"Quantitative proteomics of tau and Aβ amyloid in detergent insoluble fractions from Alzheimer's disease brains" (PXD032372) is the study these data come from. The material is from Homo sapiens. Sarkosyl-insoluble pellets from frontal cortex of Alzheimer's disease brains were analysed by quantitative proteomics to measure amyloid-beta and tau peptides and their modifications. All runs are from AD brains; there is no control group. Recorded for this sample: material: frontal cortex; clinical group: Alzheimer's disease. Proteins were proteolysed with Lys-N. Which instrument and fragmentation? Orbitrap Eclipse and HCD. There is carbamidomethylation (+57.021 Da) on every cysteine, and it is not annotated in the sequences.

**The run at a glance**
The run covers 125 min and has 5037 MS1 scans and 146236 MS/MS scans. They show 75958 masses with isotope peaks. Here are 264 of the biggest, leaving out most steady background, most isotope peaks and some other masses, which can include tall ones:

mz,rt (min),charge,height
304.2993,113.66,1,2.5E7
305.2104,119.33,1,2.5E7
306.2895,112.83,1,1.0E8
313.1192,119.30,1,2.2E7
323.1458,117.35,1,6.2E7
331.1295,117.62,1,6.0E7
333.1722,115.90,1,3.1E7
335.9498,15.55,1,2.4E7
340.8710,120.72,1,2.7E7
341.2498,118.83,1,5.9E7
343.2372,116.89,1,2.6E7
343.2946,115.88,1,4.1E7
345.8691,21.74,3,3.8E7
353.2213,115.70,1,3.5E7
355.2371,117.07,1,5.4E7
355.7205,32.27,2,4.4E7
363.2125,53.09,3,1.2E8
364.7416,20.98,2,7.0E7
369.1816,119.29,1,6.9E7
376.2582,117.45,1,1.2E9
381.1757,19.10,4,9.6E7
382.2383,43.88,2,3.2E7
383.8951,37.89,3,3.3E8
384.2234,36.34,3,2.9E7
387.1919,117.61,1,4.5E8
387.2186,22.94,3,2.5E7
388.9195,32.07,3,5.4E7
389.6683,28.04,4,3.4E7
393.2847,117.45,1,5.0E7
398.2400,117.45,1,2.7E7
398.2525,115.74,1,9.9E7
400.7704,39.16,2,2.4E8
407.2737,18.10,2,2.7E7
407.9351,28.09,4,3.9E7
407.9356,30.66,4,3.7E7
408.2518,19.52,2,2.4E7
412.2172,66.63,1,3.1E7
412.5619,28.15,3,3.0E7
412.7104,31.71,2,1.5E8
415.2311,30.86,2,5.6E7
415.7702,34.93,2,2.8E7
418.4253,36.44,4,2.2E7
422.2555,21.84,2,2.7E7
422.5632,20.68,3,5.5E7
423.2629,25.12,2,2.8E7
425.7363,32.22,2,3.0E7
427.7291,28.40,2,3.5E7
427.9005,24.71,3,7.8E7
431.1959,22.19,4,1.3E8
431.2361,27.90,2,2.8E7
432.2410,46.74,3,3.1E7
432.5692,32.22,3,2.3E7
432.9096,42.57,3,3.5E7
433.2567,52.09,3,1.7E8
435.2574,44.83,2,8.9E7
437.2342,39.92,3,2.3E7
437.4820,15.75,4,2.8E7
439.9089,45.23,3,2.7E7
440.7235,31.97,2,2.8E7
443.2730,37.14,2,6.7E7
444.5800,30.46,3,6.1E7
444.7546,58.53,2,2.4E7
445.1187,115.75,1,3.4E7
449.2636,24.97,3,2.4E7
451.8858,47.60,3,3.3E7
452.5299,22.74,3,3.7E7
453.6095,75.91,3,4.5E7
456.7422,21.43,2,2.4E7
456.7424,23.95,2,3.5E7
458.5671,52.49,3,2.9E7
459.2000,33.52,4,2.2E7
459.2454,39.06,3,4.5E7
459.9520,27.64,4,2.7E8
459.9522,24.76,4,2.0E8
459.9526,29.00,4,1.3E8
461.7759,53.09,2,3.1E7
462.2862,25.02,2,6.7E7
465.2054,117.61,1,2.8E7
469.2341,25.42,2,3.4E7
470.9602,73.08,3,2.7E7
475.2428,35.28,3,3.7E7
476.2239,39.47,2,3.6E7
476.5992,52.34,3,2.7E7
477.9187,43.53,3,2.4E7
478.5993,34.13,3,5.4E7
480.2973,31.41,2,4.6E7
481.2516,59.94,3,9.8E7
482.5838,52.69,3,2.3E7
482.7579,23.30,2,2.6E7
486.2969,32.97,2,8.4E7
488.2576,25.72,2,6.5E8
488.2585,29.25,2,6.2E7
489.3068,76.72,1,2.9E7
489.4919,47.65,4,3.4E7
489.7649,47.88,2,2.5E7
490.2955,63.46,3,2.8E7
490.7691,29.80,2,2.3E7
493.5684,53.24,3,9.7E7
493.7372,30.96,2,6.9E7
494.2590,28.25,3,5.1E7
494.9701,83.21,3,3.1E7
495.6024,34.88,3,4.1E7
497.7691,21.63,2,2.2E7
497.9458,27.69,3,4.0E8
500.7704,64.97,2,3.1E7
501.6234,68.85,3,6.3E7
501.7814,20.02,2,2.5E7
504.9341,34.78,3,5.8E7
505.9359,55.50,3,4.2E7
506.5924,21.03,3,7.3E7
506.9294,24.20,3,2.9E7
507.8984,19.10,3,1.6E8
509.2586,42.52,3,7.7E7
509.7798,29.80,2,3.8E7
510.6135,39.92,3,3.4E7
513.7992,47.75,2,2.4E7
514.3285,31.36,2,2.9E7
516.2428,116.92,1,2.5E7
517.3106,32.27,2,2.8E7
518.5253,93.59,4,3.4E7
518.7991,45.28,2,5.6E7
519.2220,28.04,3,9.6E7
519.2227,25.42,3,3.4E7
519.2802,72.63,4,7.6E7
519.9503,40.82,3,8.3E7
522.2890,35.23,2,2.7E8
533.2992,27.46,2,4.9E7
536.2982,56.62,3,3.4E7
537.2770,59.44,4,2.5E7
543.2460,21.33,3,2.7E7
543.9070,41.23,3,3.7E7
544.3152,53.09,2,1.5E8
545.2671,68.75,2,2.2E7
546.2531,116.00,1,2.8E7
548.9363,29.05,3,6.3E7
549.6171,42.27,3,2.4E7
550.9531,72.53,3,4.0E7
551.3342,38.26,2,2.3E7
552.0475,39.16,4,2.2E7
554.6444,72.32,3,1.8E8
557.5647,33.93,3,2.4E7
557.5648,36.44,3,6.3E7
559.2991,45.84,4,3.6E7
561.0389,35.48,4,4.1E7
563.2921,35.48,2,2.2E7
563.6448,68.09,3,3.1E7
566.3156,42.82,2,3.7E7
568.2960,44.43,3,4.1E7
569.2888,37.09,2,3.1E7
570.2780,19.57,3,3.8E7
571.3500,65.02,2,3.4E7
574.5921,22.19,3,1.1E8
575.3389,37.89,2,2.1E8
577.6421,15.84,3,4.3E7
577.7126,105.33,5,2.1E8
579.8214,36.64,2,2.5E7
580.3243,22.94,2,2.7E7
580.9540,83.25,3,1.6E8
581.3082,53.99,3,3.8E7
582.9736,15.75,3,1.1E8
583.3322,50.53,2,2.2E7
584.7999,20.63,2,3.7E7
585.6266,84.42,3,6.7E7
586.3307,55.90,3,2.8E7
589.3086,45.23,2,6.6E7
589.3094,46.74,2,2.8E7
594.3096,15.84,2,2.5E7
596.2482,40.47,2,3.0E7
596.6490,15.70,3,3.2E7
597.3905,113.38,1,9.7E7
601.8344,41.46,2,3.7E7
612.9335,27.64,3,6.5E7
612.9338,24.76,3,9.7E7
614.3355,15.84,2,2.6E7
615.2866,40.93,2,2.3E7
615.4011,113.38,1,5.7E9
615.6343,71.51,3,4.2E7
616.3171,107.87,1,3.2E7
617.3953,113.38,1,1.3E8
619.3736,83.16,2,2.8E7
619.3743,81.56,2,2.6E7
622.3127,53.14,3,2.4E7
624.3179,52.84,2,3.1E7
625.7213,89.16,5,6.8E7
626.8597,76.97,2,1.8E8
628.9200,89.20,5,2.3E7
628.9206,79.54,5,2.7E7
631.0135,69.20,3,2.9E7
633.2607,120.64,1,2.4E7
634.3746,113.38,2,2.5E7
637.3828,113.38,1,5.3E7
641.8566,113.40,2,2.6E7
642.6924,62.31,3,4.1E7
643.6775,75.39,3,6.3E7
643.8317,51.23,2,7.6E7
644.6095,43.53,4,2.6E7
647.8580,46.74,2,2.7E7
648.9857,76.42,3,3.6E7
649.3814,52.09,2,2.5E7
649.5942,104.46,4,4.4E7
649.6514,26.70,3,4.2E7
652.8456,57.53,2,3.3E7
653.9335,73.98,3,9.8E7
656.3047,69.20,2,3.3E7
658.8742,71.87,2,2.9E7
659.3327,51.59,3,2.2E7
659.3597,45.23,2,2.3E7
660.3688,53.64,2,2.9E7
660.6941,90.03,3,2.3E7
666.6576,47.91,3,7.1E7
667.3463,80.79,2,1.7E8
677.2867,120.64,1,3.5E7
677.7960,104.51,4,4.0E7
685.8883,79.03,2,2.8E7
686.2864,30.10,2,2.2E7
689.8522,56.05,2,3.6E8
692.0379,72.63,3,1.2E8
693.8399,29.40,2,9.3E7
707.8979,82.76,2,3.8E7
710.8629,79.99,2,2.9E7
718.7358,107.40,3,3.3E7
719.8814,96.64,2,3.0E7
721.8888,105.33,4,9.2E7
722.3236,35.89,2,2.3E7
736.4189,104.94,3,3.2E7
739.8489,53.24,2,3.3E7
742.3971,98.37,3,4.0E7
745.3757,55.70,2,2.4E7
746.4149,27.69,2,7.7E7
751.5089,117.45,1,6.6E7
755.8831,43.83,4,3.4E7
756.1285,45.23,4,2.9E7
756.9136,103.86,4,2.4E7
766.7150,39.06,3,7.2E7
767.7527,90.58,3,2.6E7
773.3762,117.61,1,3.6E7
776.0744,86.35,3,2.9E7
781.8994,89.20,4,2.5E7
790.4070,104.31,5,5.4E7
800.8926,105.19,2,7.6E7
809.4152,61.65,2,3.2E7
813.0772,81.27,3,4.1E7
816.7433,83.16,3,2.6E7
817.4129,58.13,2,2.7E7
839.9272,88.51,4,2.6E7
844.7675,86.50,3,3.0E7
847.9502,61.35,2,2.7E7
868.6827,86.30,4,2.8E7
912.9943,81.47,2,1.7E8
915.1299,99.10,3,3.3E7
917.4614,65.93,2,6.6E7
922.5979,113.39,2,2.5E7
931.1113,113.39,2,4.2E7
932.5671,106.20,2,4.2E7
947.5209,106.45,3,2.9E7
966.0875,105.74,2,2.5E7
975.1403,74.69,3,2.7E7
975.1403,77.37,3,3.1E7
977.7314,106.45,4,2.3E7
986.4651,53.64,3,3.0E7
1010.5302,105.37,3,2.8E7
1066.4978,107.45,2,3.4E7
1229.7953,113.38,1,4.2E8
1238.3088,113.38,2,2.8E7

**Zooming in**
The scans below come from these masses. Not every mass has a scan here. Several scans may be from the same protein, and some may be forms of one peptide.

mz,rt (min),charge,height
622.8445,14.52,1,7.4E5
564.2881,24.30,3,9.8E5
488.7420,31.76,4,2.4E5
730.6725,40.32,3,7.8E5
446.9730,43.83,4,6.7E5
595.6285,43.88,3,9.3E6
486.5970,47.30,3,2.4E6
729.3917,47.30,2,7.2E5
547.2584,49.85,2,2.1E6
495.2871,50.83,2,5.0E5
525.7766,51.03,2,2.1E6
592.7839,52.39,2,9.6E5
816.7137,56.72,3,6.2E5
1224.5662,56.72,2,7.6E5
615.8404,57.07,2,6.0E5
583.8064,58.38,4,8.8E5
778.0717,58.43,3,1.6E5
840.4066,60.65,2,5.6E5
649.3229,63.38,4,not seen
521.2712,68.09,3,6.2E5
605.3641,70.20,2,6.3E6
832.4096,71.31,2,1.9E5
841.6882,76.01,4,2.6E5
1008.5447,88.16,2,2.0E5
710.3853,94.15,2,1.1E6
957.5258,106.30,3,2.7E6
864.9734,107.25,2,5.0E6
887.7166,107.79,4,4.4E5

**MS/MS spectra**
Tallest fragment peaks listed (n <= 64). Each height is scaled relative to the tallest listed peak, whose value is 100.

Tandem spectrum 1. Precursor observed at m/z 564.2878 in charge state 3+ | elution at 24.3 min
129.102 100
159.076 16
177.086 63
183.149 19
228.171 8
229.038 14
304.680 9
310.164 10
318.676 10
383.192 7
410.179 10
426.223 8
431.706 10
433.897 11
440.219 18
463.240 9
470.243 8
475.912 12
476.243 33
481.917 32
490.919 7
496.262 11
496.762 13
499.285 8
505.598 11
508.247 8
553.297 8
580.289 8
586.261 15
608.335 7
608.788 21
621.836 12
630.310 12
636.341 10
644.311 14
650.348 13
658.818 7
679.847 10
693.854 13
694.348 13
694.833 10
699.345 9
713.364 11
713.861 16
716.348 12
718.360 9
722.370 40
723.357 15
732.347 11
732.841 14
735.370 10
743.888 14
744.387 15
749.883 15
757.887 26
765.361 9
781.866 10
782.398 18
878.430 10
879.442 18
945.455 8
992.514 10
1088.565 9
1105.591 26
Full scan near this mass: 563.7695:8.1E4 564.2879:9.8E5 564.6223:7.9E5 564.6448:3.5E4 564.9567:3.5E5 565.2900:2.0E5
Candidate peptides:
- KVAEAHENIIHGSGATG (0.99)
From: Quinone oxidoreductase (CRYZ, Q08257)
Interpreted peaks:
mz,ion
159.076,y2-H2O
177.086,y2
228.171,b2
310.164,b6-NH3^2+
318.676,b6^2+
383.192,b7^2+
431.706,b8-NH3^2+
440.219,b8^2+
496.762,b9^2+
499.285,b5
553.297,b10^2+
586.261,y7
621.836,b11^2+
636.341,b6
650.348,b12^2+
693.854,b13^2+
699.345,y8
713.364,b14-H2O^2+
713.861,b14-NH3^2+
722.370,b14^2+
732.347,y15^2+
732.841,y15^2+ iso1
757.887,b15^2+
879.442,b8
992.514,b9
1088.565,b10-NH3
1105.591,b10

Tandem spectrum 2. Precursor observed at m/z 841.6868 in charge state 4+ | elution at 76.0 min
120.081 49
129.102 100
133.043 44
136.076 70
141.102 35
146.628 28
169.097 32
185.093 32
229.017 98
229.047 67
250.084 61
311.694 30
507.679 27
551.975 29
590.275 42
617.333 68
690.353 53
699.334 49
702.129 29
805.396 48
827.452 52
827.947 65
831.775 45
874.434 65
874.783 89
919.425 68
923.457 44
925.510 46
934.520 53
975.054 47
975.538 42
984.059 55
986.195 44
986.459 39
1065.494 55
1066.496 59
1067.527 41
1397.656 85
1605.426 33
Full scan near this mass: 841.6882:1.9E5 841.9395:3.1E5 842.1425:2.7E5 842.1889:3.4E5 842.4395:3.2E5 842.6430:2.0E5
Candidate peptides:
- KEIAEAYLGGKVHSAVITVPAYFNDSQRQAT (0.60)
From: Heat shock-related 70 kDa protein 2 (HSPA2, P54652), if the peptide is right
Interpreted peaks:
mz,ion
120.081,Imm-F
136.076,Imm-Y
551.975,b16^3+
690.353,y6
699.334,y12^2+
805.396,b7
827.452,b16^2+
827.947,b16^2+ iso1
919.425,y8
925.510,b18-H2O^2+
934.520,b18^2+
975.054,b19-H2O^2+
975.538,b19-NH3^2+
984.059,b19^2+
1066.496,y9
1397.656,y12

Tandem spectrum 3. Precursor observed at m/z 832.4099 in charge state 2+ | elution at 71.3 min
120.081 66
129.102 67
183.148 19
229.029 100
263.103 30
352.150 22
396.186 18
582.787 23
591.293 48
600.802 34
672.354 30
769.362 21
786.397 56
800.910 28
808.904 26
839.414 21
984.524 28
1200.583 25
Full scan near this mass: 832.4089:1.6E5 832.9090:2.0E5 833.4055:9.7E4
Candidate peptides:
- KNQVAMNPTNTIFDA (0.60)
From: Heat shock-related 70 kDa protein 2 (HSPA2, P54652), if the peptide is right
Interpreted peaks:
mz,ion
120.081,Imm-F
352.150,y3
591.293,b11-H2O^2+
672.354,b6
769.362,b7-NH3
786.397,b7

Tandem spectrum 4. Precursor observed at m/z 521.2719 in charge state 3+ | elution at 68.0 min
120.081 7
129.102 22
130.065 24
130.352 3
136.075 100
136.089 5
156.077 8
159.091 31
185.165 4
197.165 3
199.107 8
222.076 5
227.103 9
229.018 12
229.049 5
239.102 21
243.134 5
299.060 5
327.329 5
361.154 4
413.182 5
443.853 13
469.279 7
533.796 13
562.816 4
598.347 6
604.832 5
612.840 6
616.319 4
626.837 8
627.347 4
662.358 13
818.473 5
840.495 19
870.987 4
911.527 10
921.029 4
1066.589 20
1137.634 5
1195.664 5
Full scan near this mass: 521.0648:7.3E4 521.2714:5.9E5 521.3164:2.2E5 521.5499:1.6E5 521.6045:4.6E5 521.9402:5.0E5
Candidate peptides:
- KARLEIEPEWAYG (0.90)
From: Peptidyl-prolyl cis-trans isomerase FKBP3 (FKBP3, Q00688)
Interpreted peaks:
mz,ion
136.075,Imm-Y
159.091,Imm-W
199.107,int EP-CO
227.103,int EP
239.102,y2
243.134,int LE
413.182,int PEW
469.279,b8^2+
533.796,b9^2+
626.837,b10^2+
662.358,b11^2+
840.495,b7
1066.589,b9

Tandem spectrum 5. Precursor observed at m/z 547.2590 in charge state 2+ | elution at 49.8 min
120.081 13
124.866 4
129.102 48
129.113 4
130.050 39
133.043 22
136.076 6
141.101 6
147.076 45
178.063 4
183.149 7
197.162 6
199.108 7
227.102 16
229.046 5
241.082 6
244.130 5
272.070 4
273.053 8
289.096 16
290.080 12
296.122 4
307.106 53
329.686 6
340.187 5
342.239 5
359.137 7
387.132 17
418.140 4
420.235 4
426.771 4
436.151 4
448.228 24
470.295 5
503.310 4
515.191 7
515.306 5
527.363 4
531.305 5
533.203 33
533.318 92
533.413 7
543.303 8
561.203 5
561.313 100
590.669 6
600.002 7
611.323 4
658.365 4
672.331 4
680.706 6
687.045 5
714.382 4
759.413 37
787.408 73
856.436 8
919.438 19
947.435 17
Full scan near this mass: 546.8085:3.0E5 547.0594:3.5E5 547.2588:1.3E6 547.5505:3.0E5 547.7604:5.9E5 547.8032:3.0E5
Candidate peptides:
- RGFSIPECQ (0.99)
From: Citrate synthase, mitochondrial (CS, O75390)
Interpreted peaks:
mz,ion
120.081,Imm-F
129.113,a1
130.050,y1-NH3
133.043,Imm-C(cam)
147.076,y1
199.108,int PE-CO
227.102,int PE
289.096,y2-H2O
290.080,y2-NH3
307.106,y2
329.686,b6^2+
340.187,int IPE
387.132,int PEC
418.140,y3-H2O
420.235,a4
436.151,y3
448.228,b4
515.191,y4-H2O
533.203,y4
533.318,a5
543.303,b5-H2O
561.313,b5
658.365,b6
759.413,a7
787.408,b7
919.438,a8
947.435,b8

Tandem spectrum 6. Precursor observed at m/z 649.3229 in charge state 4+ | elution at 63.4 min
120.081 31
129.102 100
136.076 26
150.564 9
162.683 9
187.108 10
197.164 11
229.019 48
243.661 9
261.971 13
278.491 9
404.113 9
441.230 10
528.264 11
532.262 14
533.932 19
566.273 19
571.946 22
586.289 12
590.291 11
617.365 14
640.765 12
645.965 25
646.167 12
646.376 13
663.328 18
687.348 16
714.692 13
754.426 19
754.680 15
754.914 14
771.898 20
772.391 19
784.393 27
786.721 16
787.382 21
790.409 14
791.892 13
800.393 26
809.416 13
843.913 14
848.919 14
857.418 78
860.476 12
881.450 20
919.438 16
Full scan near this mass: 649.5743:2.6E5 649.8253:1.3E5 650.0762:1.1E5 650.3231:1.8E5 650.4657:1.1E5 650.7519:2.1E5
Candidate peptides:
- KEGDRVEIRCLADGNPPPHFSIS (0.90)
From: Cell surface glycoprotein MUC18 (MCAM, P43121)
Interpreted peaks:
mz,ion
120.081,Imm-F
441.230,y8^2+
533.932,b14^3+
566.273,int PPHFS
571.946,b15^3+
586.289,b5
590.291,y5
687.348,y6
714.692,b19^3+
771.898,b13^2+
784.393,y7
791.892,b14-NH3^2+
800.393,b14^2+
848.919,b15-NH3^2+
857.418,b15^2+
881.450,y8

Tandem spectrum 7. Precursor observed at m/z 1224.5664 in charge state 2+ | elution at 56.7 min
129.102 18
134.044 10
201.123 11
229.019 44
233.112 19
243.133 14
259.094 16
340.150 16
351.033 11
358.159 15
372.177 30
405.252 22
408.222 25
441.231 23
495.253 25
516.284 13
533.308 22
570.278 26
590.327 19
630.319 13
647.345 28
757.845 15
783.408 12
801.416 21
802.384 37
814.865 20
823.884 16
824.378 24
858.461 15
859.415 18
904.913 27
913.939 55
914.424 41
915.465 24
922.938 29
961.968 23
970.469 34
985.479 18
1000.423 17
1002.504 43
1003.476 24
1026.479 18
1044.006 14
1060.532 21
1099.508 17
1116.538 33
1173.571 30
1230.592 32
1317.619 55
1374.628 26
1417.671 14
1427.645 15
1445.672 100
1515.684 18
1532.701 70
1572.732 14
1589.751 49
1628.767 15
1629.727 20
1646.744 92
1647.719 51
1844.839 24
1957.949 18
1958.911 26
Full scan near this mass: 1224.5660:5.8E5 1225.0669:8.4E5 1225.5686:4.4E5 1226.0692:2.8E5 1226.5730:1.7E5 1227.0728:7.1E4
Candidate peptides:
- KLYQGGPGGGSGGGGSGASGGPTIEEVD (0.99)
From: Heat shock-related 70 kDa protein 2 (HSPA2, P54652)
Interpreted peaks:
mz,ion
134.044,y1
233.112,y2
243.133,int IE
259.094,int EE
340.150,int EEV-H2O
358.159,int EEV
372.177,int IEE
405.252,b3
516.284,b4-NH3
533.308,b4
570.278,int PTIEE
590.327,b5
630.319,b6-NH3
647.345,b6
757.845,b19-H2O^2+
783.408,b8-H2O
801.416,b8
802.384,y7
814.865,b21-H2O^2+
823.884,b21^2+
858.461,b9
859.415,y8
913.939,b23-H2O^2+
914.424,b23-NH3^2+
915.465,b10
922.938,b23^2+
970.469,b24-H2O^2+
985.479,b11-NH3
1002.504,b11
1003.476,y10
1044.006,b25^2+
1099.508,b13-NH3
1116.538,b13
1173.571,b14
1230.592,b15
1317.619,b16
1374.628,b17
1427.645,b18-H2O
1445.672,b18
1515.684,b19-NH3
1532.701,b19
1572.732,b20-NH3
1589.751,b20
1628.767,b21-H2O
1629.727,b21-NH3
1646.744,b21
1647.719,y20
1844.839,b23
1957.949,b24

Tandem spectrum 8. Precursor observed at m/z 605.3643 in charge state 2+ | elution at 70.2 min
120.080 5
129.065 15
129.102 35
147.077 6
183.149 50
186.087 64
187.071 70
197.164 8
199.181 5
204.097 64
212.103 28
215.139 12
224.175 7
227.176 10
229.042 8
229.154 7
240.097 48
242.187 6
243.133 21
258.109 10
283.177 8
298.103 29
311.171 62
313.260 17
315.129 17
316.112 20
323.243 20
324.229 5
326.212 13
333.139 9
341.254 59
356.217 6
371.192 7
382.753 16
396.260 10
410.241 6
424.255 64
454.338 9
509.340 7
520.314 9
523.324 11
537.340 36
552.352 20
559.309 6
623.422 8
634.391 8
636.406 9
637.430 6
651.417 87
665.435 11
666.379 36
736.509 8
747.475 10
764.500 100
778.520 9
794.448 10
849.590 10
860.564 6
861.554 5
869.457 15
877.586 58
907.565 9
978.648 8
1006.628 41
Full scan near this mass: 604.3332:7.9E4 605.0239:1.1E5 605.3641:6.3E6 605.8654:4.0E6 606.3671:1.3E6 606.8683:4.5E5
Candidate peptides:
- KIVPNVLLEQG (0.99)
From: Citrate synthase, mitochondrial (CS, O75390)
Interpreted peaks:
mz,ion
186.087,y2-H2O
187.071,y2-NH3
199.181,int LL-CO
204.097,y2
212.103,int PN
215.139,int LE-CO
224.175,b2-H2O
227.176,int LL
240.097,int EQ-H2O
242.187,b2
243.133,int LE
258.109,int EQ
311.171,int VPN
313.260,a3
315.129,y3-H2O
316.112,y3-NH3
323.243,b3-H2O
324.229,b3-NH3
326.212,b6^2+
333.139,y3
341.254,b3
356.217,int LLE
371.192,int LEQ
382.753,b7^2+
410.241,int VPNV
424.255,int IVPN
537.340,int PNVLL
552.352,b5
559.309,y5
623.422,a6
634.391,b6-NH3
651.417,b6
666.379,int PNVLLE
736.509,a7
747.475,b7-NH3
764.500,b7
849.590,a8
860.564,b8-NH3
877.586,b8
1006.628,b9

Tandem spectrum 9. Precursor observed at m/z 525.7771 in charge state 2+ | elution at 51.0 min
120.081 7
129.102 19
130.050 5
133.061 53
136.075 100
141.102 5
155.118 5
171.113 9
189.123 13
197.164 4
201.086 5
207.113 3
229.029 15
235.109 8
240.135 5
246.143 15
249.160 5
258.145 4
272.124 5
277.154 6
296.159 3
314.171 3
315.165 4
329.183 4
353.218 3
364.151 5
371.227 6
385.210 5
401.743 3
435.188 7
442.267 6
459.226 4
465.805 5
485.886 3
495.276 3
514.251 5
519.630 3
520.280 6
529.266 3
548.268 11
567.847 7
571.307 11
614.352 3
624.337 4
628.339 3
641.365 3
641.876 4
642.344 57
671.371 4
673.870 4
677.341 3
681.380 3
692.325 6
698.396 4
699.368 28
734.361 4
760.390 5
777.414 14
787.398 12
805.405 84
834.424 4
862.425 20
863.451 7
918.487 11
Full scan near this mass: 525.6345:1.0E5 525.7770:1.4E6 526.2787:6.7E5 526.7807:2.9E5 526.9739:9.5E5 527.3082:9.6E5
Candidate peptides:
- KEIAEAYLGG (0.99)
From: Heat shock-related 70 kDa protein 2 (HSPA2, P54652)
Interpreted peaks:
mz,ion
133.061,y2
136.075,Imm-Y
171.113,int LG
201.086,int AE
207.113,int AY-CO
235.109,int AY
240.135,b2-H2O
246.143,y3
258.145,b2
272.124,int AEA
277.154,b5-H2O^2+
296.159,int EIA-H2O
314.171,int EIA
353.218,b3-H2O
364.151,int EAY
371.227,b3
385.210,int IAEA
435.188,int AEAY
442.267,b4
571.307,b5
614.352,a6
624.337,b6-H2O
642.344,b6
777.414,a7
787.398,b7-H2O
805.405,b7
918.487,b8

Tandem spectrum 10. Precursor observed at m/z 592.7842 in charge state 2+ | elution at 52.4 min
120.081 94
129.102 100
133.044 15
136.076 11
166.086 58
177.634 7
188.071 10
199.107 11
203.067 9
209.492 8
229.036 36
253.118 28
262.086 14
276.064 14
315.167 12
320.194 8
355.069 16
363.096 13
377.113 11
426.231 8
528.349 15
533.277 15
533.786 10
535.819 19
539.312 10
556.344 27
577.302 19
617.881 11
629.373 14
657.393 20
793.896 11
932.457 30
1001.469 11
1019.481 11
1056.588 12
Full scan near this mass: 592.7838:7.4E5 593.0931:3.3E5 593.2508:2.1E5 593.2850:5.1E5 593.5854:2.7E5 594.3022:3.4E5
Candidate peptides:
- KISNITCDSF (0.90)
From: Phytanoyl-CoA hydroxylase-interacting protein-like (PHYHIPL, Q96FC7)
Interpreted peaks:
mz,ion
120.081,Imm-F
133.044,Imm-C(cam)
166.086,y1
203.067,int DS
253.118,y2
262.086,int TC
276.064,int CD
315.167,int ISN
320.194,b6-H2O^2+
363.096,int CDS
377.113,int TCD
426.231,b4-NH3
528.349,a5
556.344,b5
657.393,b6
932.457,b8
1001.469,b9-H2O
1019.481,b9

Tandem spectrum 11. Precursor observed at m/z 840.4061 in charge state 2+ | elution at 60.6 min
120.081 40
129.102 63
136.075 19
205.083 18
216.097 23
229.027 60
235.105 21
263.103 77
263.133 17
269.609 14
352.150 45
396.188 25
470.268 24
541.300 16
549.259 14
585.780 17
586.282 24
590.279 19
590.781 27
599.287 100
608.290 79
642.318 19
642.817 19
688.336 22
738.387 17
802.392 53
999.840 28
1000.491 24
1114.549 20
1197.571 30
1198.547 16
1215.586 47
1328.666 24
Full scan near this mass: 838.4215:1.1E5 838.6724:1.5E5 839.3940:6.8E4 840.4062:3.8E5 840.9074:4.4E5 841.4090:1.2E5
Candidate peptides:
- KNQVAM(+15.99)NPTNTIFDA (0.99)
From: Heat shock-related 70 kDa protein 2 (HSPA2, P54652)
Interpreted peaks:
mz,ion
120.081,Imm-F
205.083,y2
216.097,int TN
263.103,int FD
352.150,y3
470.268,b4
541.300,b5
549.259,b10-NH3^2+
599.287,b11-H2O^2+
608.290,b11^2+
688.336,b6
738.387,b7-CH4SO
802.392,b7
1000.491,b9
1114.549,b10
1197.571,b11-H2O
1198.547,b11-NH3
1215.586,b11
1328.666,b12

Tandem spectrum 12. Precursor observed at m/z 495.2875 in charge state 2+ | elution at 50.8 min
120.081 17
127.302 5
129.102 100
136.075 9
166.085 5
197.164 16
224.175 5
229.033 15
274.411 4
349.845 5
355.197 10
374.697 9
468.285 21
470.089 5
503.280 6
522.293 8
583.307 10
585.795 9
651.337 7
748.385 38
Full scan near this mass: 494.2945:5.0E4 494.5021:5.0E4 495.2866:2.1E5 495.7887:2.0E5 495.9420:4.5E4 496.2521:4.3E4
Candidate peptides:
- KLPEKLDF (0.99)
From: Quinone oxidoreductase (CRYZ, Q08257)
Interpreted peaks:
mz,ion
120.081,Imm-F
166.085,y1
224.175,b2-H2O
355.197,int PEK
374.697,y6^2+
468.285,b4
522.293,y4
583.307,int PEKLD
651.337,y5
748.385,y6

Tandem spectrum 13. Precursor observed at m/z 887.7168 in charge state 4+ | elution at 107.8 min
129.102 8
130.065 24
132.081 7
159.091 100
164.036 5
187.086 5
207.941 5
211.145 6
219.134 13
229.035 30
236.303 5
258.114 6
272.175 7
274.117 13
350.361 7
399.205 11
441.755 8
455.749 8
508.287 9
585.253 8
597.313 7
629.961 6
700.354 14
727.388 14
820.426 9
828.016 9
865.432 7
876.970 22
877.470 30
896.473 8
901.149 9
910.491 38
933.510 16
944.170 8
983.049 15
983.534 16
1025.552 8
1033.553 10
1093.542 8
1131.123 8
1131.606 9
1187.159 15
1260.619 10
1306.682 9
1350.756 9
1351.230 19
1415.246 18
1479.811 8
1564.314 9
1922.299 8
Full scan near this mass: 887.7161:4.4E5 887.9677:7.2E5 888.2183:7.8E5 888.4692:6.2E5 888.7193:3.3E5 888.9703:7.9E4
Candidate peptides:
- KAKGGEEPLPEGLFWLLVTGHIPTEEQVSWLS (0.90)
From: Citrate synthase, mitochondrial (CS, O75390)
Interpreted peaks:
mz,ion
159.091,Imm-W
211.145,int PL
219.134,y2
274.117,int SW
399.205,b8^2+
455.749,b9^2+
585.253,int PTEEQ
597.313,b12^2+
700.354,b7
727.388,b14^2+
820.426,b15^2+
876.970,b16^2+
877.470,b16^2+ iso1
910.491,b9
933.510,b17^2+
983.049,b18^2+
1033.553,b19^2+
1187.159,b22^2+
1306.682,b13
1415.246,b26^2+

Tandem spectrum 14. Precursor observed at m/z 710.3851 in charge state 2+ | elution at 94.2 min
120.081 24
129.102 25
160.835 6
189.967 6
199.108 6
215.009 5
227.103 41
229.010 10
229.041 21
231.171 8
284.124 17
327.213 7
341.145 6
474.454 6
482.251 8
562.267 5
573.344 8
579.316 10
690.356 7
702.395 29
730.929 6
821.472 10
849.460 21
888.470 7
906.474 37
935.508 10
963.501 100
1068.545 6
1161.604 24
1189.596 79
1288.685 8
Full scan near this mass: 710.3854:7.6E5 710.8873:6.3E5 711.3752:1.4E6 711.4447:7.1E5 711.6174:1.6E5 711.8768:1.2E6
Candidate peptides:
- AVRVFEFGGPEVL (0.99)
From: Quinone oxidoreductase (CRYZ, Q08257)
Interpreted peaks:
mz,ion
120.081,Imm-F
199.108,int PE-CO
227.103,int PE
231.171,y2
284.124,int GPE
327.213,b3
341.145,int GGPE
482.251,b9^2+
573.344,b5
702.395,b6
849.460,b7
888.470,b8-H2O
906.474,b8
935.508,a9
963.501,b9
1161.604,a11
1189.596,b11
1288.685,b12

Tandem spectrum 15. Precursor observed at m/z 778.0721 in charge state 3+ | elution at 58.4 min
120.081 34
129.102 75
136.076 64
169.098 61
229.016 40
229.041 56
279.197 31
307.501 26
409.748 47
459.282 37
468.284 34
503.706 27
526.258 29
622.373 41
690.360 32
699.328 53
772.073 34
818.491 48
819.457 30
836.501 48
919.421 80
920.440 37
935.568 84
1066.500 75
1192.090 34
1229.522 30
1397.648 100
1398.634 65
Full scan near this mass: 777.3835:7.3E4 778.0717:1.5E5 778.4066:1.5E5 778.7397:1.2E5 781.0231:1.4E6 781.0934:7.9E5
Candidate peptides:
- KVHSAVITVPAYFNDSQRQAT (0.90)
From: Heat shock-related 70 kDa protein 2 (HSPA2, P54652)
Interpreted peaks:
mz,ion
120.081,Imm-F
136.076,Imm-Y
169.098,int PA
409.748,b8-H2O^2+
459.282,b9-H2O^2+
468.284,b9^2+
622.373,b6
690.360,y6
699.328,y12^2+
772.073,prec-H2O^3+
818.491,b8-H2O
819.457,b8-NH3
836.501,b8
919.421,y8
935.568,b9
1066.500,y9
1397.648,y12

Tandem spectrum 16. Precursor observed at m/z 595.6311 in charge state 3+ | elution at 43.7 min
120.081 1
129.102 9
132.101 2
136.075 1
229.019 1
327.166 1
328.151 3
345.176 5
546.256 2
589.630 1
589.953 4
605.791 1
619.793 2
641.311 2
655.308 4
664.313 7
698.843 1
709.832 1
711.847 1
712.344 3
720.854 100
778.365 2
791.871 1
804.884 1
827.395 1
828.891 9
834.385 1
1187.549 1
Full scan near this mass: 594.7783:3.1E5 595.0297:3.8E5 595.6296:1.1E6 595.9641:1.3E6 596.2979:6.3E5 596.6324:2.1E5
Candidate peptides:
- KTDPRYTCQREFAL (0.90)
From: Citrate synthase, mitochondrial (CS, O75390)
Interpreted peaks:
mz,ion
120.081,Imm-F
132.101,y1
136.075,Imm-Y
327.166,b3-H2O
328.151,b3-NH3
345.176,b3
589.630,prec-H2O^3+
589.953,prec-NH3^3+
709.832,b11-NH3^2+
711.847,y11-H2O^2+
712.344,y11-NH3^2+
720.854,y11^2+
778.365,y12^2+
791.871,b12^2+
827.395,b13^2+
828.891,y13^2+
1187.549,y9

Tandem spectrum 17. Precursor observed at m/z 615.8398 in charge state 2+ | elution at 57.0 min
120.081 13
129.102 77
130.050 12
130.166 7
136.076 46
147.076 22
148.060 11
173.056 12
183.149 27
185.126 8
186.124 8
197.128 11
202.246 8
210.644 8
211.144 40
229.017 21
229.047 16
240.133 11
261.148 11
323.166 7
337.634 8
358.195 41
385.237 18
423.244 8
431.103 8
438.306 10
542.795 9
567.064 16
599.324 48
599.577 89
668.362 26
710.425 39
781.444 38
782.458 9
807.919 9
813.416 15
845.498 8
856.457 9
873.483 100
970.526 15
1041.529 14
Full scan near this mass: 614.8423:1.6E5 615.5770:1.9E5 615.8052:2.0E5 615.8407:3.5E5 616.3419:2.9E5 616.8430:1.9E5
Candidate peptides:
- KPVIGSQYPLE (0.99)
From: Quinone oxidoreductase (CRYZ, Q08257)
Interpreted peaks:
mz,ion
130.050,y1-H2O
136.076,Imm-Y
148.060,y1
261.148,y2
358.195,y3
438.306,b4
710.425,b7
856.457,b8-NH3
873.483,b8
970.526,b9

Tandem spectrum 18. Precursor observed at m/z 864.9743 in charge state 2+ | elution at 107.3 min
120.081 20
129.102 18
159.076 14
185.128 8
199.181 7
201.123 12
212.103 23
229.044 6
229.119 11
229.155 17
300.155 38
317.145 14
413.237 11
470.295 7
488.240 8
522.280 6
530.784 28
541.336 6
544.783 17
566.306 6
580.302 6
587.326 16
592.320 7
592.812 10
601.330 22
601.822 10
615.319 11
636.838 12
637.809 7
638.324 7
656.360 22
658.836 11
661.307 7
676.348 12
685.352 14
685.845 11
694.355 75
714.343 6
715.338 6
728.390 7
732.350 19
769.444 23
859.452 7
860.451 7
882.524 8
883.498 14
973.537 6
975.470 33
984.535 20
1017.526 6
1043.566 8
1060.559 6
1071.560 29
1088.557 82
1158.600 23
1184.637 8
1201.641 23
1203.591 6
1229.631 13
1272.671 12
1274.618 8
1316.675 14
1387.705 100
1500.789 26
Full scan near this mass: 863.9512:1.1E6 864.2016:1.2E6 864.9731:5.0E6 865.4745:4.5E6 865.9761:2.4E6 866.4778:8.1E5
Candidate peptides:
- ASASSTNLKDILADLIP (0.99)
From: Citrate synthase, mitochondrial (CS, O75390)
Interpreted peaks:
mz,ion
159.076,b2
185.128,int LA
201.123,int DI-CO
212.103,b3-H2O
229.119,int DI
229.155,y2
300.155,int LAD
317.145,b4
413.237,int DILA
470.295,int LKDI
488.240,b10^2+
544.783,b11^2+
592.320,b12-H2O^2+
592.812,b12-NH3^2+
601.330,b12^2+
636.838,b13^2+
685.352,b14-H2O^2+
685.845,b14-NH3^2+
694.355,b14^2+
714.343,b8-H2O
732.350,b8
860.451,b9
975.470,b10
1060.559,a11
1088.557,b11
1201.641,b12
1272.671,b13
1387.705,b14
1500.789,b15

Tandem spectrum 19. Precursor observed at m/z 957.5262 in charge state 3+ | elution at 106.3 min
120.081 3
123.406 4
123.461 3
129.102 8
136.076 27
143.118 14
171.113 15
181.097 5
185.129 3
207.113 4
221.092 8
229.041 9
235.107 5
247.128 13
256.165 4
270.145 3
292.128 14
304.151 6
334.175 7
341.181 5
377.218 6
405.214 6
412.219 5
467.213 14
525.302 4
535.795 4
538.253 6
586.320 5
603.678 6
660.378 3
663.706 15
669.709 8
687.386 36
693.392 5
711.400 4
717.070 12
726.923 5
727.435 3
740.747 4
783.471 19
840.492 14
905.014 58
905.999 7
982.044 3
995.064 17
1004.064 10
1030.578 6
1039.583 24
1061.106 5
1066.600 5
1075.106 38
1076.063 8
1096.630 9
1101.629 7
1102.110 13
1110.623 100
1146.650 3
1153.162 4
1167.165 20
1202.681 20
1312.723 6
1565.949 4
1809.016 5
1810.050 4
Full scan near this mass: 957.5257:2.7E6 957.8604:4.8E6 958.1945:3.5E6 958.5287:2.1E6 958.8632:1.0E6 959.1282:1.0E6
Candidate peptides:
- KDAGTITGLNVLRIINEPTAAAIAYGLD (0.99)
From: Heat shock-related 70 kDa protein 2 (HSPA2, P54652)
Interpreted peaks:
mz,ion
136.076,Imm-Y
143.118,int GL-CO
171.113,int GL
185.129,int AI
207.113,int AY-CO
221.092,int YG
235.107,int AY
247.128,y2
256.165,int AAI
270.145,int PTA
292.128,int AYG
304.151,y3
334.175,int YGL
341.181,int PTAA
405.214,int IAYG
412.219,int PTAAA
467.213,y4
525.302,int PTAAAI
535.795,b11^2+
538.253,y5
586.320,b6
726.923,b14^2+
783.471,b15^2+
840.492,b16^2+
905.014,b17^2+
995.064,b19-H2O^2+
1004.064,b19^2+
1030.578,b20-H2O^2+
1039.583,b20^2+
1075.106,b21^2+
1102.110,b22-NH3^2+
1110.623,b22^2+
1167.165,b23^2+
1202.681,b24^2+
1312.723,b26^2+
1565.949,b15
1809.016,b17

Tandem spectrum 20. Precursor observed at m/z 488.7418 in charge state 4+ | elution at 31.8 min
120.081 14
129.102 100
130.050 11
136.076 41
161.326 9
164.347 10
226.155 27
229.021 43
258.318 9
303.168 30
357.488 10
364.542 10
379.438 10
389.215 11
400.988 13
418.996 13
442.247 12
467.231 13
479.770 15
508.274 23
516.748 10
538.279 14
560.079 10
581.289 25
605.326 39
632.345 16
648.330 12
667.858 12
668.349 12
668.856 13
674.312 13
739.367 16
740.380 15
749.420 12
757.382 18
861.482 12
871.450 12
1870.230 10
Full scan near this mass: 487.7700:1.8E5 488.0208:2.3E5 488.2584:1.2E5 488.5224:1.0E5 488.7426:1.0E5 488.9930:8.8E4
Candidate peptides:
- KETKSEETLDEGPPKYT (0.90)
From: Peptidyl-prolyl cis-trans isomerase FKBP3 (FKBP3, Q00688)
Interpreted peaks:
mz,ion
136.076,Imm-Y
303.168,y5^2+
389.215,int PKY
467.231,b8^2+
508.274,y4
581.289,b10^2+
605.326,y5
674.312,b12^2+

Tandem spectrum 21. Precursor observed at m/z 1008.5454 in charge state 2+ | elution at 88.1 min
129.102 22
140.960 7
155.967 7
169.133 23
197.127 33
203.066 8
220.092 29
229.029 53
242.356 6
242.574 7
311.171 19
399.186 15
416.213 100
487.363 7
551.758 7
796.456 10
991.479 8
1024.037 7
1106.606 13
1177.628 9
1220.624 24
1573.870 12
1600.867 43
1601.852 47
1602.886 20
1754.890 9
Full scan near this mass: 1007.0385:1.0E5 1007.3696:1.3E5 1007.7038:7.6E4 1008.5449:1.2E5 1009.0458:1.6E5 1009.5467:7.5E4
Candidate peptides:
- KAPEEPNIQVNPLGIPVNS (0.60)
From: Cell surface glycoprotein MUC18 (MCAM, P43121), if the peptide is right
Interpreted peaks:
mz,ion
169.133,int PV-CO
197.127,int PV
203.066,y2-NH3
220.092,y2
311.171,int VNP
399.186,y4-NH3
416.213,y4
796.456,y8
1220.624,b11
1600.867,b15

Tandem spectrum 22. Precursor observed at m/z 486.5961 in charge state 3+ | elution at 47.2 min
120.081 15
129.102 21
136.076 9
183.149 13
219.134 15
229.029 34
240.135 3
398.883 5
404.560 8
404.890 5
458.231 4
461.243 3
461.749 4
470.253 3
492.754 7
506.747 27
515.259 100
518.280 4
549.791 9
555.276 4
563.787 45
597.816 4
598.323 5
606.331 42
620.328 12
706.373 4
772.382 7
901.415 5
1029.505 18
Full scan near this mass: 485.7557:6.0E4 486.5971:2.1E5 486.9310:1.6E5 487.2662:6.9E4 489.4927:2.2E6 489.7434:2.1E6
Candidate peptides:
- KELERVCNPIIS (0.90)
From: Heat shock-related 70 kDa protein 2 (HSPA2, P54652)
Interpreted peaks:
mz,ion
219.134,y2
240.135,b2-H2O
506.747,b8-NH3^2+
515.259,b8^2+
555.276,b9-NH3^2+
563.787,b9^2+
620.328,b10^2+
1029.505,b8

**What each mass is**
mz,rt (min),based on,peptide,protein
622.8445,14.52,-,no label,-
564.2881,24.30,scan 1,KVAEAHENIIHGSGATG,CRYZ
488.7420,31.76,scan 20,KETKSEETLDEGPPKYT,FKBP3
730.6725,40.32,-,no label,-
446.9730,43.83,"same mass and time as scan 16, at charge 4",KTDPRYTCQREFAL,CS
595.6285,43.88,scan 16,KTDPRYTCQREFAL,CS
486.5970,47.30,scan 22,KELERVCNPIIS,HSPA2
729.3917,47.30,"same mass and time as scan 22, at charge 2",KELERVCNPIIS,HSPA2
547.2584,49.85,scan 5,RGFSIPECQ,CS
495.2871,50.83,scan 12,KLPEKLDF,CRYZ
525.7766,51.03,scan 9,KEIAEAYLGG,HSPA2
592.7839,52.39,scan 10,KISNITCDSF,PHYHIPL
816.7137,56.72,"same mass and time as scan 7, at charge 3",KLYQGGPGGGSGGGGSGASGGPTIEEVD,HSPA2
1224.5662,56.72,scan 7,KLYQGGPGGGSGGGGSGASGGPTIEEVD,HSPA2
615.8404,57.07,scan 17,KPVIGSQYPLE,CRYZ
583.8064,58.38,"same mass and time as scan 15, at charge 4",KVHSAVITVPAYFNDSQRQAT,HSPA2
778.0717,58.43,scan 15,KVHSAVITVPAYFNDSQRQAT,HSPA2
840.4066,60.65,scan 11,KNQVAM(+15.99)NPTNTIFDA,HSPA2
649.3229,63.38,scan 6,KEGDRVEIRCLADGNPPPHFSIS,MCAM
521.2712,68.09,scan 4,KARLEIEPEWAYG,FKBP3
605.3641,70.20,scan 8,KIVPNVLLEQG,CS
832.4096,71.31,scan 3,KNQVAMNPTNTIFDA (uncertain),"HSPA2, if the peptide is right"
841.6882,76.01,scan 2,KEIAEAYLGGKVHSAVITVPAYFNDSQRQAT (uncertain),"HSPA2, if the peptide is right"
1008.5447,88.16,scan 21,KAPEEPNIQVNPLGIPVNS (uncertain),"MCAM, if the peptide is right"
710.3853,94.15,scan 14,AVRVFEFGGPEVL,CRYZ
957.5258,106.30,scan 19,KDAGTITGLNVLRIINEPTAAAIAYGLD,HSPA2
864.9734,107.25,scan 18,ASASSTNLKDILADLIP,CS
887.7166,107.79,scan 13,KAKGGEEPLPEGLFWLLVTGHIPTEEQVSWLS,CS

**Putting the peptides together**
- Scans 1, 12, 14 and 17: 4 peptides of Quinone oxidoreductase (CRYZ, Q08257). These scans cover residues 10-22, 116-123 and 296-323 of its 329 residues.
- Scans 4 and 20: 2 peptides of Peptidyl-prolyl cis-trans isomerase FKBP3 (FKBP3, Q00688). These scans cover residues 96-112 and 187-199 of its 224 residues.
- Scans 5, 8, 13, 16 and 18: 5 peptides of Citrate synthase, mitochondrial (CS, O75390). These scans cover residues 26-42, 94-102, 107-138, 352-365 and 382-392 of its 466 residues.
- Scans 7, 9, 11, 15, 19 and 22: 6 peptides of Heat shock-related 70 kDa protein 2 (HSPA2, P54652). These scans cover residues 57-71, 129-187 and 600-639 of its 639 residues. Scans 2 and 3 may belong here too.